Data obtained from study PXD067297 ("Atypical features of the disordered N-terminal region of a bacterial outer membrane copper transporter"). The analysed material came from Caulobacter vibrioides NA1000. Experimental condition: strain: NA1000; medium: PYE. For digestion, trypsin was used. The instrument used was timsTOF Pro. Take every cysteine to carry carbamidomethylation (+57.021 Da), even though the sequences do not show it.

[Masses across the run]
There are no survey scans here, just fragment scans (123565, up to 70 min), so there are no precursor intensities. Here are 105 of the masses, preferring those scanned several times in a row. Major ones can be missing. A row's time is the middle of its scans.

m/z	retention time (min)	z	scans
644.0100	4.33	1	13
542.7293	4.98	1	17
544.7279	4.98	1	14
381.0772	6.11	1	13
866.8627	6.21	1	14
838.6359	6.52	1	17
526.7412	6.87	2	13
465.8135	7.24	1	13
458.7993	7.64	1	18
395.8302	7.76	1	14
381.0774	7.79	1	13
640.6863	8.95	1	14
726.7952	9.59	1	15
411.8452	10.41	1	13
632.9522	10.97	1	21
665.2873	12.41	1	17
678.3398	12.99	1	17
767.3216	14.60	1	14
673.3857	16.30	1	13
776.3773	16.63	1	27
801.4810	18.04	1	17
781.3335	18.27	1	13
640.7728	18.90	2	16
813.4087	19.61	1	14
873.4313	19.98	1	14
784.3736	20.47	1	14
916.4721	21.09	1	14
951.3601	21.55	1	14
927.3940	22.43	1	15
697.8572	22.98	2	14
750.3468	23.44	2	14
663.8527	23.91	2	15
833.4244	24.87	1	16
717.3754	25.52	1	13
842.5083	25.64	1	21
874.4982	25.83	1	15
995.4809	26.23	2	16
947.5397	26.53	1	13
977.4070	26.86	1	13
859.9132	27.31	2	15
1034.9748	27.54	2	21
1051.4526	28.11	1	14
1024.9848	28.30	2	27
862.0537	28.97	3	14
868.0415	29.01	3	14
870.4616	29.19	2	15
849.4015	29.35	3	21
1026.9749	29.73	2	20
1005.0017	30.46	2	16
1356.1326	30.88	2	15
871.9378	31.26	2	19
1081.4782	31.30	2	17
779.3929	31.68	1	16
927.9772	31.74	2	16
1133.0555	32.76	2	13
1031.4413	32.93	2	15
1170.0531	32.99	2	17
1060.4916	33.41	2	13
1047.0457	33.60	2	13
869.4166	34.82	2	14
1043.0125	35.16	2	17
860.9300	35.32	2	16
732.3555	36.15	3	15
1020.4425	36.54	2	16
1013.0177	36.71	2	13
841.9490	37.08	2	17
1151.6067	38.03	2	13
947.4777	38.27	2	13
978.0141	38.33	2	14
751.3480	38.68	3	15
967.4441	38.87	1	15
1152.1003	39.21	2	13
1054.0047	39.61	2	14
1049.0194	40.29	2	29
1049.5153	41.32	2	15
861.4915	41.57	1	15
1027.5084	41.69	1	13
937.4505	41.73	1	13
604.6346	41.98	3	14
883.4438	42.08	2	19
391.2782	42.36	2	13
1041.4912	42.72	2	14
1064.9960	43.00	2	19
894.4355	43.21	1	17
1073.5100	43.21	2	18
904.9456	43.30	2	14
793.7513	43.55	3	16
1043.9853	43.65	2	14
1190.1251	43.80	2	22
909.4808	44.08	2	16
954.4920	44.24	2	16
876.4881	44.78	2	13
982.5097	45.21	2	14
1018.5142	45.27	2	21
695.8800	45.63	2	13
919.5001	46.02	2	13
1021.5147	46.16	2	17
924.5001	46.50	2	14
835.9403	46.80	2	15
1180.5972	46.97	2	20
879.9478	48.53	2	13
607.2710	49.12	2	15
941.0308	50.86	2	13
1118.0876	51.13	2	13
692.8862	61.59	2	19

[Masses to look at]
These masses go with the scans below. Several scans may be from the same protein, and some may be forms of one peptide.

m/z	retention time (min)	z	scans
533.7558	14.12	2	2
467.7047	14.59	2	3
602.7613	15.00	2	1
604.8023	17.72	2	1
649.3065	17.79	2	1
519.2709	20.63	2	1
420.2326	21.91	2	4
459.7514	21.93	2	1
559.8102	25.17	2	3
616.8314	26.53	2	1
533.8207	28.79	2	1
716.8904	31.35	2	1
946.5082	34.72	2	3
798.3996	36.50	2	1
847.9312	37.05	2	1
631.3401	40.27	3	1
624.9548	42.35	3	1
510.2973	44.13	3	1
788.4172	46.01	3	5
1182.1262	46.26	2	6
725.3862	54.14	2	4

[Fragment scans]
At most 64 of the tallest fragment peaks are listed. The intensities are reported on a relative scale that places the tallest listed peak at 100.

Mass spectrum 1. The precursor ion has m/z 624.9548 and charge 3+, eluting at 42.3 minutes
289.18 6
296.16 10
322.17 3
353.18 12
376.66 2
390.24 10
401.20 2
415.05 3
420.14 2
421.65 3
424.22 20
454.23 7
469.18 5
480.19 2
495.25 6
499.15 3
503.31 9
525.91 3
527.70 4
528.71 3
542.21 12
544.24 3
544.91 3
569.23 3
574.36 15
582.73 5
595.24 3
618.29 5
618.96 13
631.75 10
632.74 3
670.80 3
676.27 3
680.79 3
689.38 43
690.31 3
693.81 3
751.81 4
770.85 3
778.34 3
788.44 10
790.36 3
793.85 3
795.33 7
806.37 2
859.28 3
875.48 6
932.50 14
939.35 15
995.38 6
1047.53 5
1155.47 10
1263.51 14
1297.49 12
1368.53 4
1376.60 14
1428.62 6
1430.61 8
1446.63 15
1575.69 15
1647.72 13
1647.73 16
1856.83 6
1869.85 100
Potential peptides: none found

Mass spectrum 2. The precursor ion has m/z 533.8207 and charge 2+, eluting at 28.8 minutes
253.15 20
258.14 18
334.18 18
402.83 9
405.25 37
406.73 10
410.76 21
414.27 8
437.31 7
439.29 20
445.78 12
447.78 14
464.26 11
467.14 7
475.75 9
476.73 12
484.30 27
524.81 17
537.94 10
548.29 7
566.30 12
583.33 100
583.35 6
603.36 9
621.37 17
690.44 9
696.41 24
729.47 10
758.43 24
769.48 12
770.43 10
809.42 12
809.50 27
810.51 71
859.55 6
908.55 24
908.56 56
Potential peptides: {"SAVLLHLASR": 0.99}
From: Adenosine 5'-phosphosulfate reductase (cysH, A0A0H3C7B1)
Interpreted peaks:
b3: 258.14
y7(2+): 405.25
y8-H2O(2+): 445.78
b5: 484.30
precursor-H2O(2+): 524.81
y5-NH3: 566.30
y5: 583.33
b6-H2O: 603.36
b6: 621.37
y6: 696.41
y7: 809.50
y8: 908.56

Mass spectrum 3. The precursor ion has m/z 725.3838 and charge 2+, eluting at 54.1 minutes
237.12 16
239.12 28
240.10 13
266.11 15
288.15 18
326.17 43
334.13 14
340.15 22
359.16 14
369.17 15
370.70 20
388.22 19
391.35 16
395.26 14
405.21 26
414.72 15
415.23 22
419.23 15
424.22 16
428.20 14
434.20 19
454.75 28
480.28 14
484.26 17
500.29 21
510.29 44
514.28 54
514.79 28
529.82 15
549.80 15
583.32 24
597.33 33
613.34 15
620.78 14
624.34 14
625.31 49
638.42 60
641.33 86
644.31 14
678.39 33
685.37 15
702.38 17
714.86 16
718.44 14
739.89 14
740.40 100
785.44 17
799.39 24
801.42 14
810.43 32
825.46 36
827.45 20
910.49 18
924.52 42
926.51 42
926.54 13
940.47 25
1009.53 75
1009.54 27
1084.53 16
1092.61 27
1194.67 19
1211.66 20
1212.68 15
Potential peptides: {"LAPLDPAFVSVTYG": 0.80}
From: Methylenetetrahydrofolate reductase (CCNA_02224, A0A0H3C9A8), if the peptide is right
Interpreted peaks:
y3: 340.15
b5: 510.29
y6: 625.31
b7: 678.39
b8: 825.46
b9: 924.52
y9: 940.47
b11-H2O: 1092.61
b12: 1211.66

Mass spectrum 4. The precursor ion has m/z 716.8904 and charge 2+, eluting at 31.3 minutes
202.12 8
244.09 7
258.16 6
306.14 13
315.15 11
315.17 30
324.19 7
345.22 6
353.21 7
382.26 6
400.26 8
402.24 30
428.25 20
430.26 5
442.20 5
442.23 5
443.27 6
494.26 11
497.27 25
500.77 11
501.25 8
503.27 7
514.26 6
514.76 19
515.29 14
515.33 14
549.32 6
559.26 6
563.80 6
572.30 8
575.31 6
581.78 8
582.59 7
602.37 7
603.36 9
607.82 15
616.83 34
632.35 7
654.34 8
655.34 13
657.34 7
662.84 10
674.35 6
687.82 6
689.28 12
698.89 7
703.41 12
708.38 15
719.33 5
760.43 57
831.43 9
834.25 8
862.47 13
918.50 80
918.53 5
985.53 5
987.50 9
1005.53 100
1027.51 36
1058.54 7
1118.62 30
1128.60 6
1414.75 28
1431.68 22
Potential peptides: {"TVNLSGTGTSLGIGR": 0.99}
From: S-layer protein (rsaA, P35828)
Interpreted peaks:
b3: 315.17
y3: 345.22
y4: 402.24
b4: 428.25
y11-H2O(2+): 494.26
b5-H2O: 497.27
y11(2+): 503.27
b5: 515.29
y5: 515.33
b6: 572.30
y6: 602.37
y13(2+): 616.83
b7-H2O: 655.34
y7: 703.41
precursor-NH3(2+): 708.38
y8: 760.43
b9: 831.43
y10: 918.50
y11: 1005.53
y12: 1118.62

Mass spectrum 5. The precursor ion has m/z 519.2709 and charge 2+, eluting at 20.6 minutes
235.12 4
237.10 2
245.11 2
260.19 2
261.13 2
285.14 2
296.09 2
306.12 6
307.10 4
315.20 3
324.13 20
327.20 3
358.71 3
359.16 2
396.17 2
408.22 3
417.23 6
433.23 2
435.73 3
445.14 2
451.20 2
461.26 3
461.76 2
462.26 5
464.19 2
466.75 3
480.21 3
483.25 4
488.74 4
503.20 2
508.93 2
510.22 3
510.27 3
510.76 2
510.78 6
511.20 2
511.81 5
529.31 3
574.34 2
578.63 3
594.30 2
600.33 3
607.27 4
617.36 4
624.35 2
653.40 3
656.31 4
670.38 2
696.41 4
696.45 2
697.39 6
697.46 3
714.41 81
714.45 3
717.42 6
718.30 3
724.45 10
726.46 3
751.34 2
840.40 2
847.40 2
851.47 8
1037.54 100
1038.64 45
Potential peptides: {"DAHPSEILR": 0.95}
From: Adenosine 5'-phosphosulfate reductase (cysH, A0A0H3C7B1)
Interpreted peaks:
b3-H2O: 306.12
b3: 324.13
y7-H2O(2+): 417.23
y8(2+): 461.76
precursor-H2O(2+): 510.27
precursor-NH3(2+): 510.76
y5-NH3: 600.33
y5: 617.36
y6-H2O: 696.41
y6-NH3: 697.39
y6: 714.41
y7: 851.47
precursor: 1037.54

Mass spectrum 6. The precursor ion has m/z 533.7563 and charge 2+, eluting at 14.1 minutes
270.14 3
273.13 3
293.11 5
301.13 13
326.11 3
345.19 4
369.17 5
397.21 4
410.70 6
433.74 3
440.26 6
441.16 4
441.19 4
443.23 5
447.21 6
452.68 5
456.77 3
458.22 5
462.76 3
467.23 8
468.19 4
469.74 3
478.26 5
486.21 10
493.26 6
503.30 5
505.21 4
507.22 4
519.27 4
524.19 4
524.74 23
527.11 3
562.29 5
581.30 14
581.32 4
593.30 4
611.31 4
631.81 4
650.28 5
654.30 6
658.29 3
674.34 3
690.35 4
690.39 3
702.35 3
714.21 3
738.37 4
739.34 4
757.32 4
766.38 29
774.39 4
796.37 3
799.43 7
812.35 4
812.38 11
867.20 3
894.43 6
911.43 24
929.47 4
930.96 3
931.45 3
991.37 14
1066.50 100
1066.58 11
Potential peptides: {"HYGQPATGVH": 0.99}
From: N-formylglutamate deformylase (CCNA_01009, A0A0H3C694)
Interpreted peaks:
internal-PAT: 270.14
a2: 273.13
b2: 301.13
b7-H2O(2+): 369.17
b4-H2O: 468.19
b4: 486.21
precursor-H2O(2+): 524.74
y6: 581.30
b6: 654.30
y8: 766.38
b9: 911.43
precursor: 1066.50

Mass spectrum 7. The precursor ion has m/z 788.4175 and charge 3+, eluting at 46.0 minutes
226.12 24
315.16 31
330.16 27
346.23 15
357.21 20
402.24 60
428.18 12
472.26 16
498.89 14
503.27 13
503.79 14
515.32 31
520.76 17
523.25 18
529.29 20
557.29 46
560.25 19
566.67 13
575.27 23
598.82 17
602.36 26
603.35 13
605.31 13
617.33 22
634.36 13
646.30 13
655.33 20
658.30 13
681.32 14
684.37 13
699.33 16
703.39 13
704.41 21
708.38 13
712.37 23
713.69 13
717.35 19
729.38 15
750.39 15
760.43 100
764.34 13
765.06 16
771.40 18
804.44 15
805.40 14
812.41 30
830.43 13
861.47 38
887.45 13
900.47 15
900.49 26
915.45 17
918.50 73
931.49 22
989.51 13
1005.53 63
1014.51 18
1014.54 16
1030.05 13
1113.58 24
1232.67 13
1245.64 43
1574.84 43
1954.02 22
Against scan 4, the neutral mass is about 930.46 Da heavier. Recurring here: scan 4's y4, y5, y6, y8, y10, y11 and y11(2+). Shifted by that mass: scan 4's b3 to 1245.64 (b13 here).
Potential peptides: {"AATIDSSALTTVNLSGTGTSLGIGR": 0.99}
From: S-layer protein (rsaA, P35828)
Interpreted peaks:
b3-H2O: 226.12
b4: 357.21
y4: 402.24
y11(2+): 503.27
y5: 515.32
y6: 602.36
b7: 646.30
b8-H2O: 699.33
y15-NH3(2+): 708.38
b8: 717.35
y8: 760.43
b9-H2O: 812.41
b9: 830.43
y9: 861.47
y10-H2O: 900.49
y10: 918.50
b10: 931.49
y11: 1005.53
b11-H2O: 1014.51
b12-H2O: 1113.58
y13: 1232.67
b13: 1245.64

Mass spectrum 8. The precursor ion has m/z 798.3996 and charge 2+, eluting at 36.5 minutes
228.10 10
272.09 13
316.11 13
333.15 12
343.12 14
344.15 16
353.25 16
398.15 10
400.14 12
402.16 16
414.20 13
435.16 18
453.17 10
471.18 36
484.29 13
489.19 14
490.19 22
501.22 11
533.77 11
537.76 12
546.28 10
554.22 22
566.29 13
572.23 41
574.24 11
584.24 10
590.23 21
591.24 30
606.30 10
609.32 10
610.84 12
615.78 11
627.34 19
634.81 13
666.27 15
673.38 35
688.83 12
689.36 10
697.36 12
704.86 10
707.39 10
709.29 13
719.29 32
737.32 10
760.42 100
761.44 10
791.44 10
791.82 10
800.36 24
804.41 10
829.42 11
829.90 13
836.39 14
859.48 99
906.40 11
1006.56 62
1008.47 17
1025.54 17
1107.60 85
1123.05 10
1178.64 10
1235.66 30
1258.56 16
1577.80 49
Potential peptides: {"DSSAGATFVSGADAVIK": 0.99}
From: S-layer protein (rsaA, P35828)
Interpreted peaks:
b4-H2O: 343.12
b5-H2O: 400.14
b6-H2O: 471.18
b6: 489.19
b7-H2O: 572.23
y13-H2O(2+): 609.32
y7: 673.38
b8-H2O: 719.29
y8: 760.42
y9: 859.48
y11: 1107.60
y12: 1178.64
y13: 1235.66

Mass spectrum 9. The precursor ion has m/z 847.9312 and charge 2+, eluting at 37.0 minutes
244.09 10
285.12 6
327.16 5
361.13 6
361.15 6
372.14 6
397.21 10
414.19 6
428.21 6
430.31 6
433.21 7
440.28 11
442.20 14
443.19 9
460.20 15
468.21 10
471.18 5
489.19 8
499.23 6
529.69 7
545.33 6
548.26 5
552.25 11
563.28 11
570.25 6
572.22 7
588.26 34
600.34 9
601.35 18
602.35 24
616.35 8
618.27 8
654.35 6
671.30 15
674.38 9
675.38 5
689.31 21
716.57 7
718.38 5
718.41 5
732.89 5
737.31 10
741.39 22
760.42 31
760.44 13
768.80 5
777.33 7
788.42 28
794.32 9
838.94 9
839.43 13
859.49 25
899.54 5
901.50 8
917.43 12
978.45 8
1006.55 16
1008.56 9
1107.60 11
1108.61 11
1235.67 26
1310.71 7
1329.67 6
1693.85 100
Relative to scan 8, the neutral mass is about 99.06 Da heavier. Recurring here: scan 8's y8, y9, y11 and y13. Shifted by that mass: scan 8's b6 to 588.26 (b7 here).
Potential peptides: {"VDSSAGATFVSGADAVIK": 0.90}
From: S-layer protein (rsaA, P35828)
Interpreted peaks:
internal-DSSA: 361.13
y4: 430.31
b5-H2O: 442.20
b5: 460.20
y5: 545.33
b7-H2O: 570.25
b7: 588.26
b8-H2O: 671.30
b8: 689.31
y8: 760.42
precursor-H2O(2+): 838.94
precursor-NH3(2+): 839.43
y9: 859.49
b10-H2O: 917.43
y10: 1006.55
y11: 1107.60
y11 13C: 1108.61
y13: 1235.67

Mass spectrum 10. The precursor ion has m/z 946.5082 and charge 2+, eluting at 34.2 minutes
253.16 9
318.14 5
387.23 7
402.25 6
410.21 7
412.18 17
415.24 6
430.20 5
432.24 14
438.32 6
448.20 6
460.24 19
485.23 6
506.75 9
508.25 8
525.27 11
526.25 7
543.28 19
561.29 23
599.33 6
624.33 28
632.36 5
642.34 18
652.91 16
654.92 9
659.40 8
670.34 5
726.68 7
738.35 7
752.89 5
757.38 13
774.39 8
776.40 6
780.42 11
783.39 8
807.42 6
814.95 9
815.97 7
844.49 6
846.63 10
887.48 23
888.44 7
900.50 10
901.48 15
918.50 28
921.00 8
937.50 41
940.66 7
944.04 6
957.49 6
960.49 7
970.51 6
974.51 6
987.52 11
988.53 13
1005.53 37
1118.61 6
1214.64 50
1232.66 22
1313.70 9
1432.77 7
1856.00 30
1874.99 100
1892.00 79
Against scan 4, the neutral mass is about 459.24 Da heavier. The peaks in common include that scan's y4, y10, y11 and y12. Moved by the same mass: that scan's b3 to 774.39 (b8 here), b4 to 887.48 (b9 here), b5 to 974.51 (b10 here).
Potential peptides: {"SSALTTVNLSGTGTSLGIGR": 0.90}
From: S-layer protein (rsaA, P35828)
Interpreted peaks:
internal-ALTT: 387.23
y4: 402.25
a5: 432.24
b5: 460.24
b6-H2O: 543.28
b6: 561.29
b7-H2O: 642.34
b8: 774.39
y17-H2O(2+): 814.95
b9: 887.48
y10: 918.50
precursor-H2O(2+): 937.50
b10-NH3: 957.49
b10: 974.51
y11-H2O: 987.52
y11-H2O 13C: 988.53
y11: 1005.53
y12: 1118.61
y13-H2O: 1214.64
y13: 1232.66
y14-H2O: 1313.70
y15: 1432.77
precursor: 1892.00

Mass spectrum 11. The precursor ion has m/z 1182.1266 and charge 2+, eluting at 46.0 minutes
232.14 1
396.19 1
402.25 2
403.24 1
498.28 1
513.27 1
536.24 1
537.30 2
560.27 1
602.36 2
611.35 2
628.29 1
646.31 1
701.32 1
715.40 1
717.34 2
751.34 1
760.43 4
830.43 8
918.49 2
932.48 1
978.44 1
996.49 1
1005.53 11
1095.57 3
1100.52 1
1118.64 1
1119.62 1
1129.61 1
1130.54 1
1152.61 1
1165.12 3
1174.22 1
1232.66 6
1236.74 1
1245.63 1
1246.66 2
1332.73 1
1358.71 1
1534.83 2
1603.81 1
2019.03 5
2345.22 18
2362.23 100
The same neutral mass as scan 7, at another charge and at about the same time. Recurring here: that scan's b9, b13, y4, y6, y8, y10, y11 and y13.
Potential peptides: {"AATIDSSALTTVNLSGTGTSLGIGR": 0.99}
From: S-layer protein (rsaA, P35828)
Interpreted peaks:
y2: 232.14
y4: 402.25
y6: 602.36
b7-H2O: 628.29
b7: 646.31
b8: 717.34
y8: 760.43
b9: 830.43
y10: 918.49
y11: 1005.53
y13: 1232.66
b13: 1245.63
b14: 1358.71
b17: 1603.81
b22: 2019.03

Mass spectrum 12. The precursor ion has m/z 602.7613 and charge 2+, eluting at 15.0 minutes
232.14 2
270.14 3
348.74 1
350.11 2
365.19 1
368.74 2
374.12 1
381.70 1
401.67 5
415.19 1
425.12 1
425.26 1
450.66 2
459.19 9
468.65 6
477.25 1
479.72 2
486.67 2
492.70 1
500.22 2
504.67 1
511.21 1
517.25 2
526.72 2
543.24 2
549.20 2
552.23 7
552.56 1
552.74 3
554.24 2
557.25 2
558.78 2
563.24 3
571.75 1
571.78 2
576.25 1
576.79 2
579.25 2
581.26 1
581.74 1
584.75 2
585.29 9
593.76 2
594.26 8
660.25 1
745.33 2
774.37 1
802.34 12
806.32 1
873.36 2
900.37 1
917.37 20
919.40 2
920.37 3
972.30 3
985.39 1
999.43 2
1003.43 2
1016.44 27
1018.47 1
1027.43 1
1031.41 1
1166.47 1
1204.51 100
Potential peptides: {"TSVDGCCHIR": 0.99}
From: Adenosine 5'-phosphosulfate reductase (cysH, A0A0H3C7B1)
Interpreted peaks:
b3-H2O: 270.14
y6(2+): 401.67
y3: 425.26
y7(2+): 459.19
y9-H2O(2+): 543.24
y9(2+): 552.23
y4: 585.29
precursor-H2O(2+): 593.76
y5: 745.33
y6: 802.34
y7: 917.37
y8: 1016.44
precursor: 1204.51

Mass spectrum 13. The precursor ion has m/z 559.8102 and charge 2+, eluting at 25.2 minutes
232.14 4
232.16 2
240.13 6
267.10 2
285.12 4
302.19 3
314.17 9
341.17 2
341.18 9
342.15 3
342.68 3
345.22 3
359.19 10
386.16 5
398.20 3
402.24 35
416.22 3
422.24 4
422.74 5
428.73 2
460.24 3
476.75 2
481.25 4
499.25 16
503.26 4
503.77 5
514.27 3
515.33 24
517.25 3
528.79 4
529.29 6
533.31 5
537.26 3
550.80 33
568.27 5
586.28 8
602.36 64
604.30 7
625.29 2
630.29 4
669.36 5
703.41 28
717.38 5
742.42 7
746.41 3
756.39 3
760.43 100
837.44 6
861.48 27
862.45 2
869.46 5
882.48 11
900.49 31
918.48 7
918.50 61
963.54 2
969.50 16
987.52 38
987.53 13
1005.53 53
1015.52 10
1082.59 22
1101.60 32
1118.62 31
Compared with scan 4, this peptide measures about 314.16 Da lighter. Recurring here: scan 4's y4, y5, y6, y7, y8, y10, y11 and y11(2+).
Potential peptides: {"LSGTGTSLGIGR": 0.99}
From: S-layer protein (rsaA, P35828)
Interpreted peaks:
y2: 232.14
b3-H2O: 240.13
b4-H2O: 341.18
y3: 345.22
b4: 359.19
b5-H2O: 398.20
y4: 402.24
b5: 416.22
y9-H2O(2+): 422.24
b6-H2O: 499.25
y11(2+): 503.26
y5: 515.33
precursor-H2O(2+): 550.80
b7-H2O: 586.28
y6: 602.36
b7: 604.30
y7: 703.41
b8: 717.38
y8-H2O: 742.42
b9-H2O: 756.39
y8: 760.43
y9: 861.48
b10-H2O: 869.46
y10-H2O: 900.49
y10: 918.50
y11-H2O: 987.52
y11: 1005.53
precursor: 1118.62

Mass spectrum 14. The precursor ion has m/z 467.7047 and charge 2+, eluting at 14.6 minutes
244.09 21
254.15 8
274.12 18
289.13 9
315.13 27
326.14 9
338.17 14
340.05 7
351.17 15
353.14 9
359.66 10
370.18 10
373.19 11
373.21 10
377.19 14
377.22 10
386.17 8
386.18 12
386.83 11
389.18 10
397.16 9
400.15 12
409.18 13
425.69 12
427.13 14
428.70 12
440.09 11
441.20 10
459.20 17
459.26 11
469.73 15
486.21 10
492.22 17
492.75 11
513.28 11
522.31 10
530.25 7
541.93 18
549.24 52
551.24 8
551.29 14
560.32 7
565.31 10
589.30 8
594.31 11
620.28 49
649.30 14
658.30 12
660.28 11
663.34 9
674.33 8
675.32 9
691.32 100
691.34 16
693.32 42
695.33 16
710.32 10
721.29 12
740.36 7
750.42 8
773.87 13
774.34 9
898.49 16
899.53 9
Potential peptides: {"DGAAAGDAMR": 0.99}
From: RNA polymerase EcfG family sigma factor sigT (sigT, A0A0H3CDS0)
Interpreted peaks:
b3: 244.09
y2-NH3: 289.13
b4: 315.13
y3: 377.19
b5: 386.17
y4: 492.22
y5: 549.24
y6: 620.28
y7: 691.32

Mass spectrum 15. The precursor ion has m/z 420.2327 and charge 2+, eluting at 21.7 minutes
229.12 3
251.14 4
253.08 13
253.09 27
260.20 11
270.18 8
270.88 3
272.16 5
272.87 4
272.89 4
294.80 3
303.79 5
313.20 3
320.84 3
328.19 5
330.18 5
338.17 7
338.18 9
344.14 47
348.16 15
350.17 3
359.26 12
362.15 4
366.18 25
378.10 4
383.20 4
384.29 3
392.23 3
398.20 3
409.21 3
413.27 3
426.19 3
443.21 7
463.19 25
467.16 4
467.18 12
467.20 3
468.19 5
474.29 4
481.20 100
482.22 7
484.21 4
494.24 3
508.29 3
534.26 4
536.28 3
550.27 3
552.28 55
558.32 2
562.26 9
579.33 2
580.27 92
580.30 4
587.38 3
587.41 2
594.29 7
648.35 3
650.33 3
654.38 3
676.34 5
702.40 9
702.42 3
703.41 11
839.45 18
Potential peptides: {"HDIDVLK": 0.98}
From: Methylenetetrahydrofolate reductase (CCNA_02224, A0A0H3C9A8)
Interpreted peaks:
internal-DI: 229.12
b2: 253.09
y2: 260.20
internal-IDV: 328.19
a3: 338.18
internal-DID: 344.14
b3-H2O: 348.16
y3: 359.26
b3: 366.18
internal-DIDV: 443.21
b4-H2O: 463.19
y4: 474.29
b4: 481.20
a5: 552.28
b5-H2O: 562.26
b5: 580.27
y5: 587.38
y6: 702.40

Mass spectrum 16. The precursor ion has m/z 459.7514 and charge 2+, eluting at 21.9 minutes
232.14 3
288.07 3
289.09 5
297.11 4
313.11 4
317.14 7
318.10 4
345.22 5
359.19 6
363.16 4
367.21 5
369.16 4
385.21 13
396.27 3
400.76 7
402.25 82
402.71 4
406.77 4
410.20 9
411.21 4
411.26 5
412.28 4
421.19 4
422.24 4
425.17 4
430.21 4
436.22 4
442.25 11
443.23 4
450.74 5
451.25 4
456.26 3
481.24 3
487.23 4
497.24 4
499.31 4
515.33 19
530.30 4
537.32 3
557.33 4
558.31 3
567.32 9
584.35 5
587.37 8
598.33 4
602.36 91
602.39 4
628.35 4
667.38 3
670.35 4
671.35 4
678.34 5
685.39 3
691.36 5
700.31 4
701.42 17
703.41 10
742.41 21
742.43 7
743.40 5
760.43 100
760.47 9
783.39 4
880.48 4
Against scan 13, the neutral mass is about 200.12 Da lighter. The peaks in common include that scan's y2, y3, y4, y5, y6, y7 and y8.
Potential peptides: {"GTGTSLGIGR": 0.99}
From: S-layer protein (rsaA, P35828)
Interpreted peaks:
y2: 232.14
b4: 317.14
y3: 345.22
internal-GTSL: 359.19
y4-NH3: 385.21
y4: 402.25
y9-H2O(2+): 422.24
precursor-H2O(2+): 450.74
y5: 515.33
y6-H2O: 584.35
y6: 602.36
y7-H2O: 685.39
y7: 703.41
y8-H2O: 742.43
y8-NH3: 743.40
y8: 760.43

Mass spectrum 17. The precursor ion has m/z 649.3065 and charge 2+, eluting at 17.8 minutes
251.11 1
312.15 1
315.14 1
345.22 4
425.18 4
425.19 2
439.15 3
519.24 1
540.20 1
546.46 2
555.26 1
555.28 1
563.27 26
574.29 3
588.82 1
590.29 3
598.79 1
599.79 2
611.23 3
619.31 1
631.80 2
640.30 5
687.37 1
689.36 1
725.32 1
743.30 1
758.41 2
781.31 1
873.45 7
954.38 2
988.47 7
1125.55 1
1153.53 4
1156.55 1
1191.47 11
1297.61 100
Potential peptides: {"TAHDDAINDAVR": 0.99}
From: Heat shock protein 15 (CCNA_00693, A0A0H3C624)
Interpreted peaks:
y3: 345.22
b4: 425.18
internal-AHDD: 439.15
b5: 540.20
y10(2+): 563.27
y5: 574.29
y11(2+): 598.79
b6: 611.23
precursor-H2O(2+): 640.30
y6: 687.37
y7: 758.41
y8: 873.45
y9: 988.47
precursor: 1297.61

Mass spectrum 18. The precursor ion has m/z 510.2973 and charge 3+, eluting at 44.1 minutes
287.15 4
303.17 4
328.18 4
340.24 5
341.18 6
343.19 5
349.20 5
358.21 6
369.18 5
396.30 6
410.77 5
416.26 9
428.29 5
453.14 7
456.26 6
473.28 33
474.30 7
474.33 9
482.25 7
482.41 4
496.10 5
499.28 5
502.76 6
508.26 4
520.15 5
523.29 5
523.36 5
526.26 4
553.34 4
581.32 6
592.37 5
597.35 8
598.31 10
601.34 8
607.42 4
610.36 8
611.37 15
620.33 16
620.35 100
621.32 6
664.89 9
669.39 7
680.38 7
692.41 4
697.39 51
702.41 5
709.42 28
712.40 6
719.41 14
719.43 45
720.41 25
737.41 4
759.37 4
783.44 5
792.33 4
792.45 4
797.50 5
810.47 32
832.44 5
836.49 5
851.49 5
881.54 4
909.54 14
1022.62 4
Potential peptides: {"TVKPGDVLVFGLAGR": 0.99}
From: Heat shock protein 15 (CCNA_00693, A0A0H3C624)
Interpreted peaks:
y3: 303.17
b7(2+): 349.20
internal-PGDV: 369.18
y4: 416.26
y5-NH3: 456.26
y5: 473.28
b6: 598.31
y6: 620.35
y13(2+): 664.89
a7: 669.39
b7: 697.39
y7-NH3: 702.41
y7: 719.43
b8-H2O: 792.45
b8: 810.47
b9: 909.54

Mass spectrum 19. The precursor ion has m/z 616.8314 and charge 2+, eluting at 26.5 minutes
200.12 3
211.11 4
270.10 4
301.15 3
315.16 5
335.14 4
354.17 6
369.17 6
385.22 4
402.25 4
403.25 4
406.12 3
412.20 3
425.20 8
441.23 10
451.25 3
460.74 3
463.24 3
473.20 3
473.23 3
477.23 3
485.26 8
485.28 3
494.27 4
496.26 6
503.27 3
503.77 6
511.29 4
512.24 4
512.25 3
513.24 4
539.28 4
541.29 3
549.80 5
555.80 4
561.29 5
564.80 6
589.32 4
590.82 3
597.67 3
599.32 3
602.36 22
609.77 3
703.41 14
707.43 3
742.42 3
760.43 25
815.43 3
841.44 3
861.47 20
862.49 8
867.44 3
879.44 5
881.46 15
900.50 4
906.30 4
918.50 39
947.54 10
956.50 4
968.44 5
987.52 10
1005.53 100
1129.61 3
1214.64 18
Compared with scan 13, the neutral mass is about 114.04 Da heavier. The peaks in common include scan 13's y4, y6, y7, y8, y9, y10, y11 and y11(2+). Moved by the same mass: scan 13's b4 to 473.23 (b5 here).
Potential peptides: {"NLSGTGTSLGIGR": 0.99}
From: S-layer protein (rsaA, P35828)
Interpreted peaks:
b2-NH3: 211.11
b4-H2O: 354.17
y4-NH3: 385.22
y4: 402.25
y10-NH3(2+): 451.25
b5: 473.23
y11-H2O(2+): 494.27
y11(2+): 503.27
b6-H2O: 512.25
b6-NH3: 513.24
y6: 602.36
y7: 703.41
y8-H2O: 742.42
y8: 760.43
y9: 861.47
y10-H2O: 900.50
y10: 918.50
y11-H2O: 987.52
y11: 1005.53

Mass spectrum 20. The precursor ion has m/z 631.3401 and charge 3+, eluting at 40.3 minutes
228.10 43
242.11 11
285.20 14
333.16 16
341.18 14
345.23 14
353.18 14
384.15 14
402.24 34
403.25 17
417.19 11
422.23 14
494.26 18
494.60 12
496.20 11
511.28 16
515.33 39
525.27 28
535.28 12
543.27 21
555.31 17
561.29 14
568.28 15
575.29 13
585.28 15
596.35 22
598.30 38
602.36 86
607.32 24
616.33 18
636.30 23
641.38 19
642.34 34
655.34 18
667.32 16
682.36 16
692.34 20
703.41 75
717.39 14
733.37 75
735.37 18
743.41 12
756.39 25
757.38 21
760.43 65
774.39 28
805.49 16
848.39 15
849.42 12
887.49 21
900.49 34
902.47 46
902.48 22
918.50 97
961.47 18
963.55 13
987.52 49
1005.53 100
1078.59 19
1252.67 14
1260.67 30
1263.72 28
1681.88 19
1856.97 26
Same neutral mass as scan 10, in a different charge state, but 6 min later. Recurring here: scan 10's b6, b8, b9, y4, y10 and y11.
Potential peptides: {"SSALTTVNLSGTGTSLGIGR": 0.99}
From: S-layer protein (rsaA, P35828)
Interpreted peaks:
b3-H2O: 228.10
b4-H2O: 341.18
y3: 345.23
y4: 402.24
y11-H2O(2+): 494.26
y5: 515.33
b6-H2O: 543.27
b6: 561.29
y6: 602.36
b7-H2O: 642.34
y7: 703.41
y8-NH3: 743.41
b8-H2O: 756.39
b8-NH3: 757.38
y8: 760.43
b8: 774.39
b9: 887.49
y10-H2O: 900.49
y10: 918.50
y11-H2O: 987.52
y11: 1005.53

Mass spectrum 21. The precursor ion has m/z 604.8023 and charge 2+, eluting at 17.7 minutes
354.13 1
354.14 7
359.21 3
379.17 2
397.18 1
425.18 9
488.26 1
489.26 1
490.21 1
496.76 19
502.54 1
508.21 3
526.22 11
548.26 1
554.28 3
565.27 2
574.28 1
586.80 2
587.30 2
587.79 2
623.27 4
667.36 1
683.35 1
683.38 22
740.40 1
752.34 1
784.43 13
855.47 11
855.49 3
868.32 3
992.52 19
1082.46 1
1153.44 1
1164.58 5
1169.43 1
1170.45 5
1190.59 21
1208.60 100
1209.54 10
Potential peptides: {"TDHATPNLPSR": 0.99}
From: Bleomycin resistance protein (CCNA_02873, A0A0H3CA71)
Interpreted peaks:
b3: 354.14
y3: 359.21
b4: 425.18
y9(2+): 496.76
b5-H2O: 508.21
b5: 526.22
y10(2+): 554.28
y6: 683.38
y7: 784.43
y8: 855.47
y9: 992.52
precursor: 1208.60

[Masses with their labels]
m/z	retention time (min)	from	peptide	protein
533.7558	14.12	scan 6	HYGQPATGVH	N-formylglutamate deformylase (A0A0H3C694)
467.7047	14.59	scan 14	DGAAAGDAMR	sigT
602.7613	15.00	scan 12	TSVDGCCHIR	cysH
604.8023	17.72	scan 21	TDHATPNLPSR	Bleomycin resistance protein (A0A0H3CA71)
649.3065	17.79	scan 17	TAHDDAINDAVR	Heat shock protein 15 (A0A0H3C624)
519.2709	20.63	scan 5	DAHPSEILR	cysH
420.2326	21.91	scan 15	HDIDVLK	Methylenetetrahydrofolate reductase (A0A0H3C9A8)
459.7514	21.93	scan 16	GTGTSLGIGR	rsaA
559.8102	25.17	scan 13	LSGTGTSLGIGR	rsaA
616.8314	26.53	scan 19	NLSGTGTSLGIGR	rsaA
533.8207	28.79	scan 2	SAVLLHLASR	cysH
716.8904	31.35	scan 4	TVNLSGTGTSLGIGR	rsaA
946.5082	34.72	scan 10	SSALTTVNLSGTGTSLGIGR	rsaA
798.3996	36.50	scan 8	DSSAGATFVSGADAVIK	rsaA
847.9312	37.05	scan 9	VDSSAGATFVSGADAVIK	rsaA
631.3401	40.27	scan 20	SSALTTVNLSGTGTSLGIGR	rsaA
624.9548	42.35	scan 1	unassigned	-
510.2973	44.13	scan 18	TVKPGDVLVFGLAGR	Heat shock protein 15 (A0A0H3C624)
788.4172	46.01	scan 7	AATIDSSALTTVNLSGTGTSLGIGR	rsaA
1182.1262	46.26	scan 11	AATIDSSALTTVNLSGTGTSLGIGR	rsaA
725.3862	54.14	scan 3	LAPLDPAFVSVTYG (uncertain)	Methylenetetrahydrofolate reductase (A0A0H3C9A8), if the peptide is right

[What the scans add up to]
- Scans 2, 5 and 12: 3 peptides of Adenosine 5'-phosphosulfate reductase (cysH, A0A0H3C7B1). These scans cover residues 23-31, 51-60 and 117-126 of its 244 residues.
- Scans 4, 7, 8, 9, 10, 11, 13, 16, 19 and 20: 8 peptides of S-layer protein (rsaA, P35828). These scans cover residues 505-529 and 989-1006 of its 1026 residues.
- Scans 17 and 18: 2 peptides of Heat shock protein 15 (CCNA_00693, A0A0H3C624). These scans cover residues 2-13 and 56-70 of its 97 residues.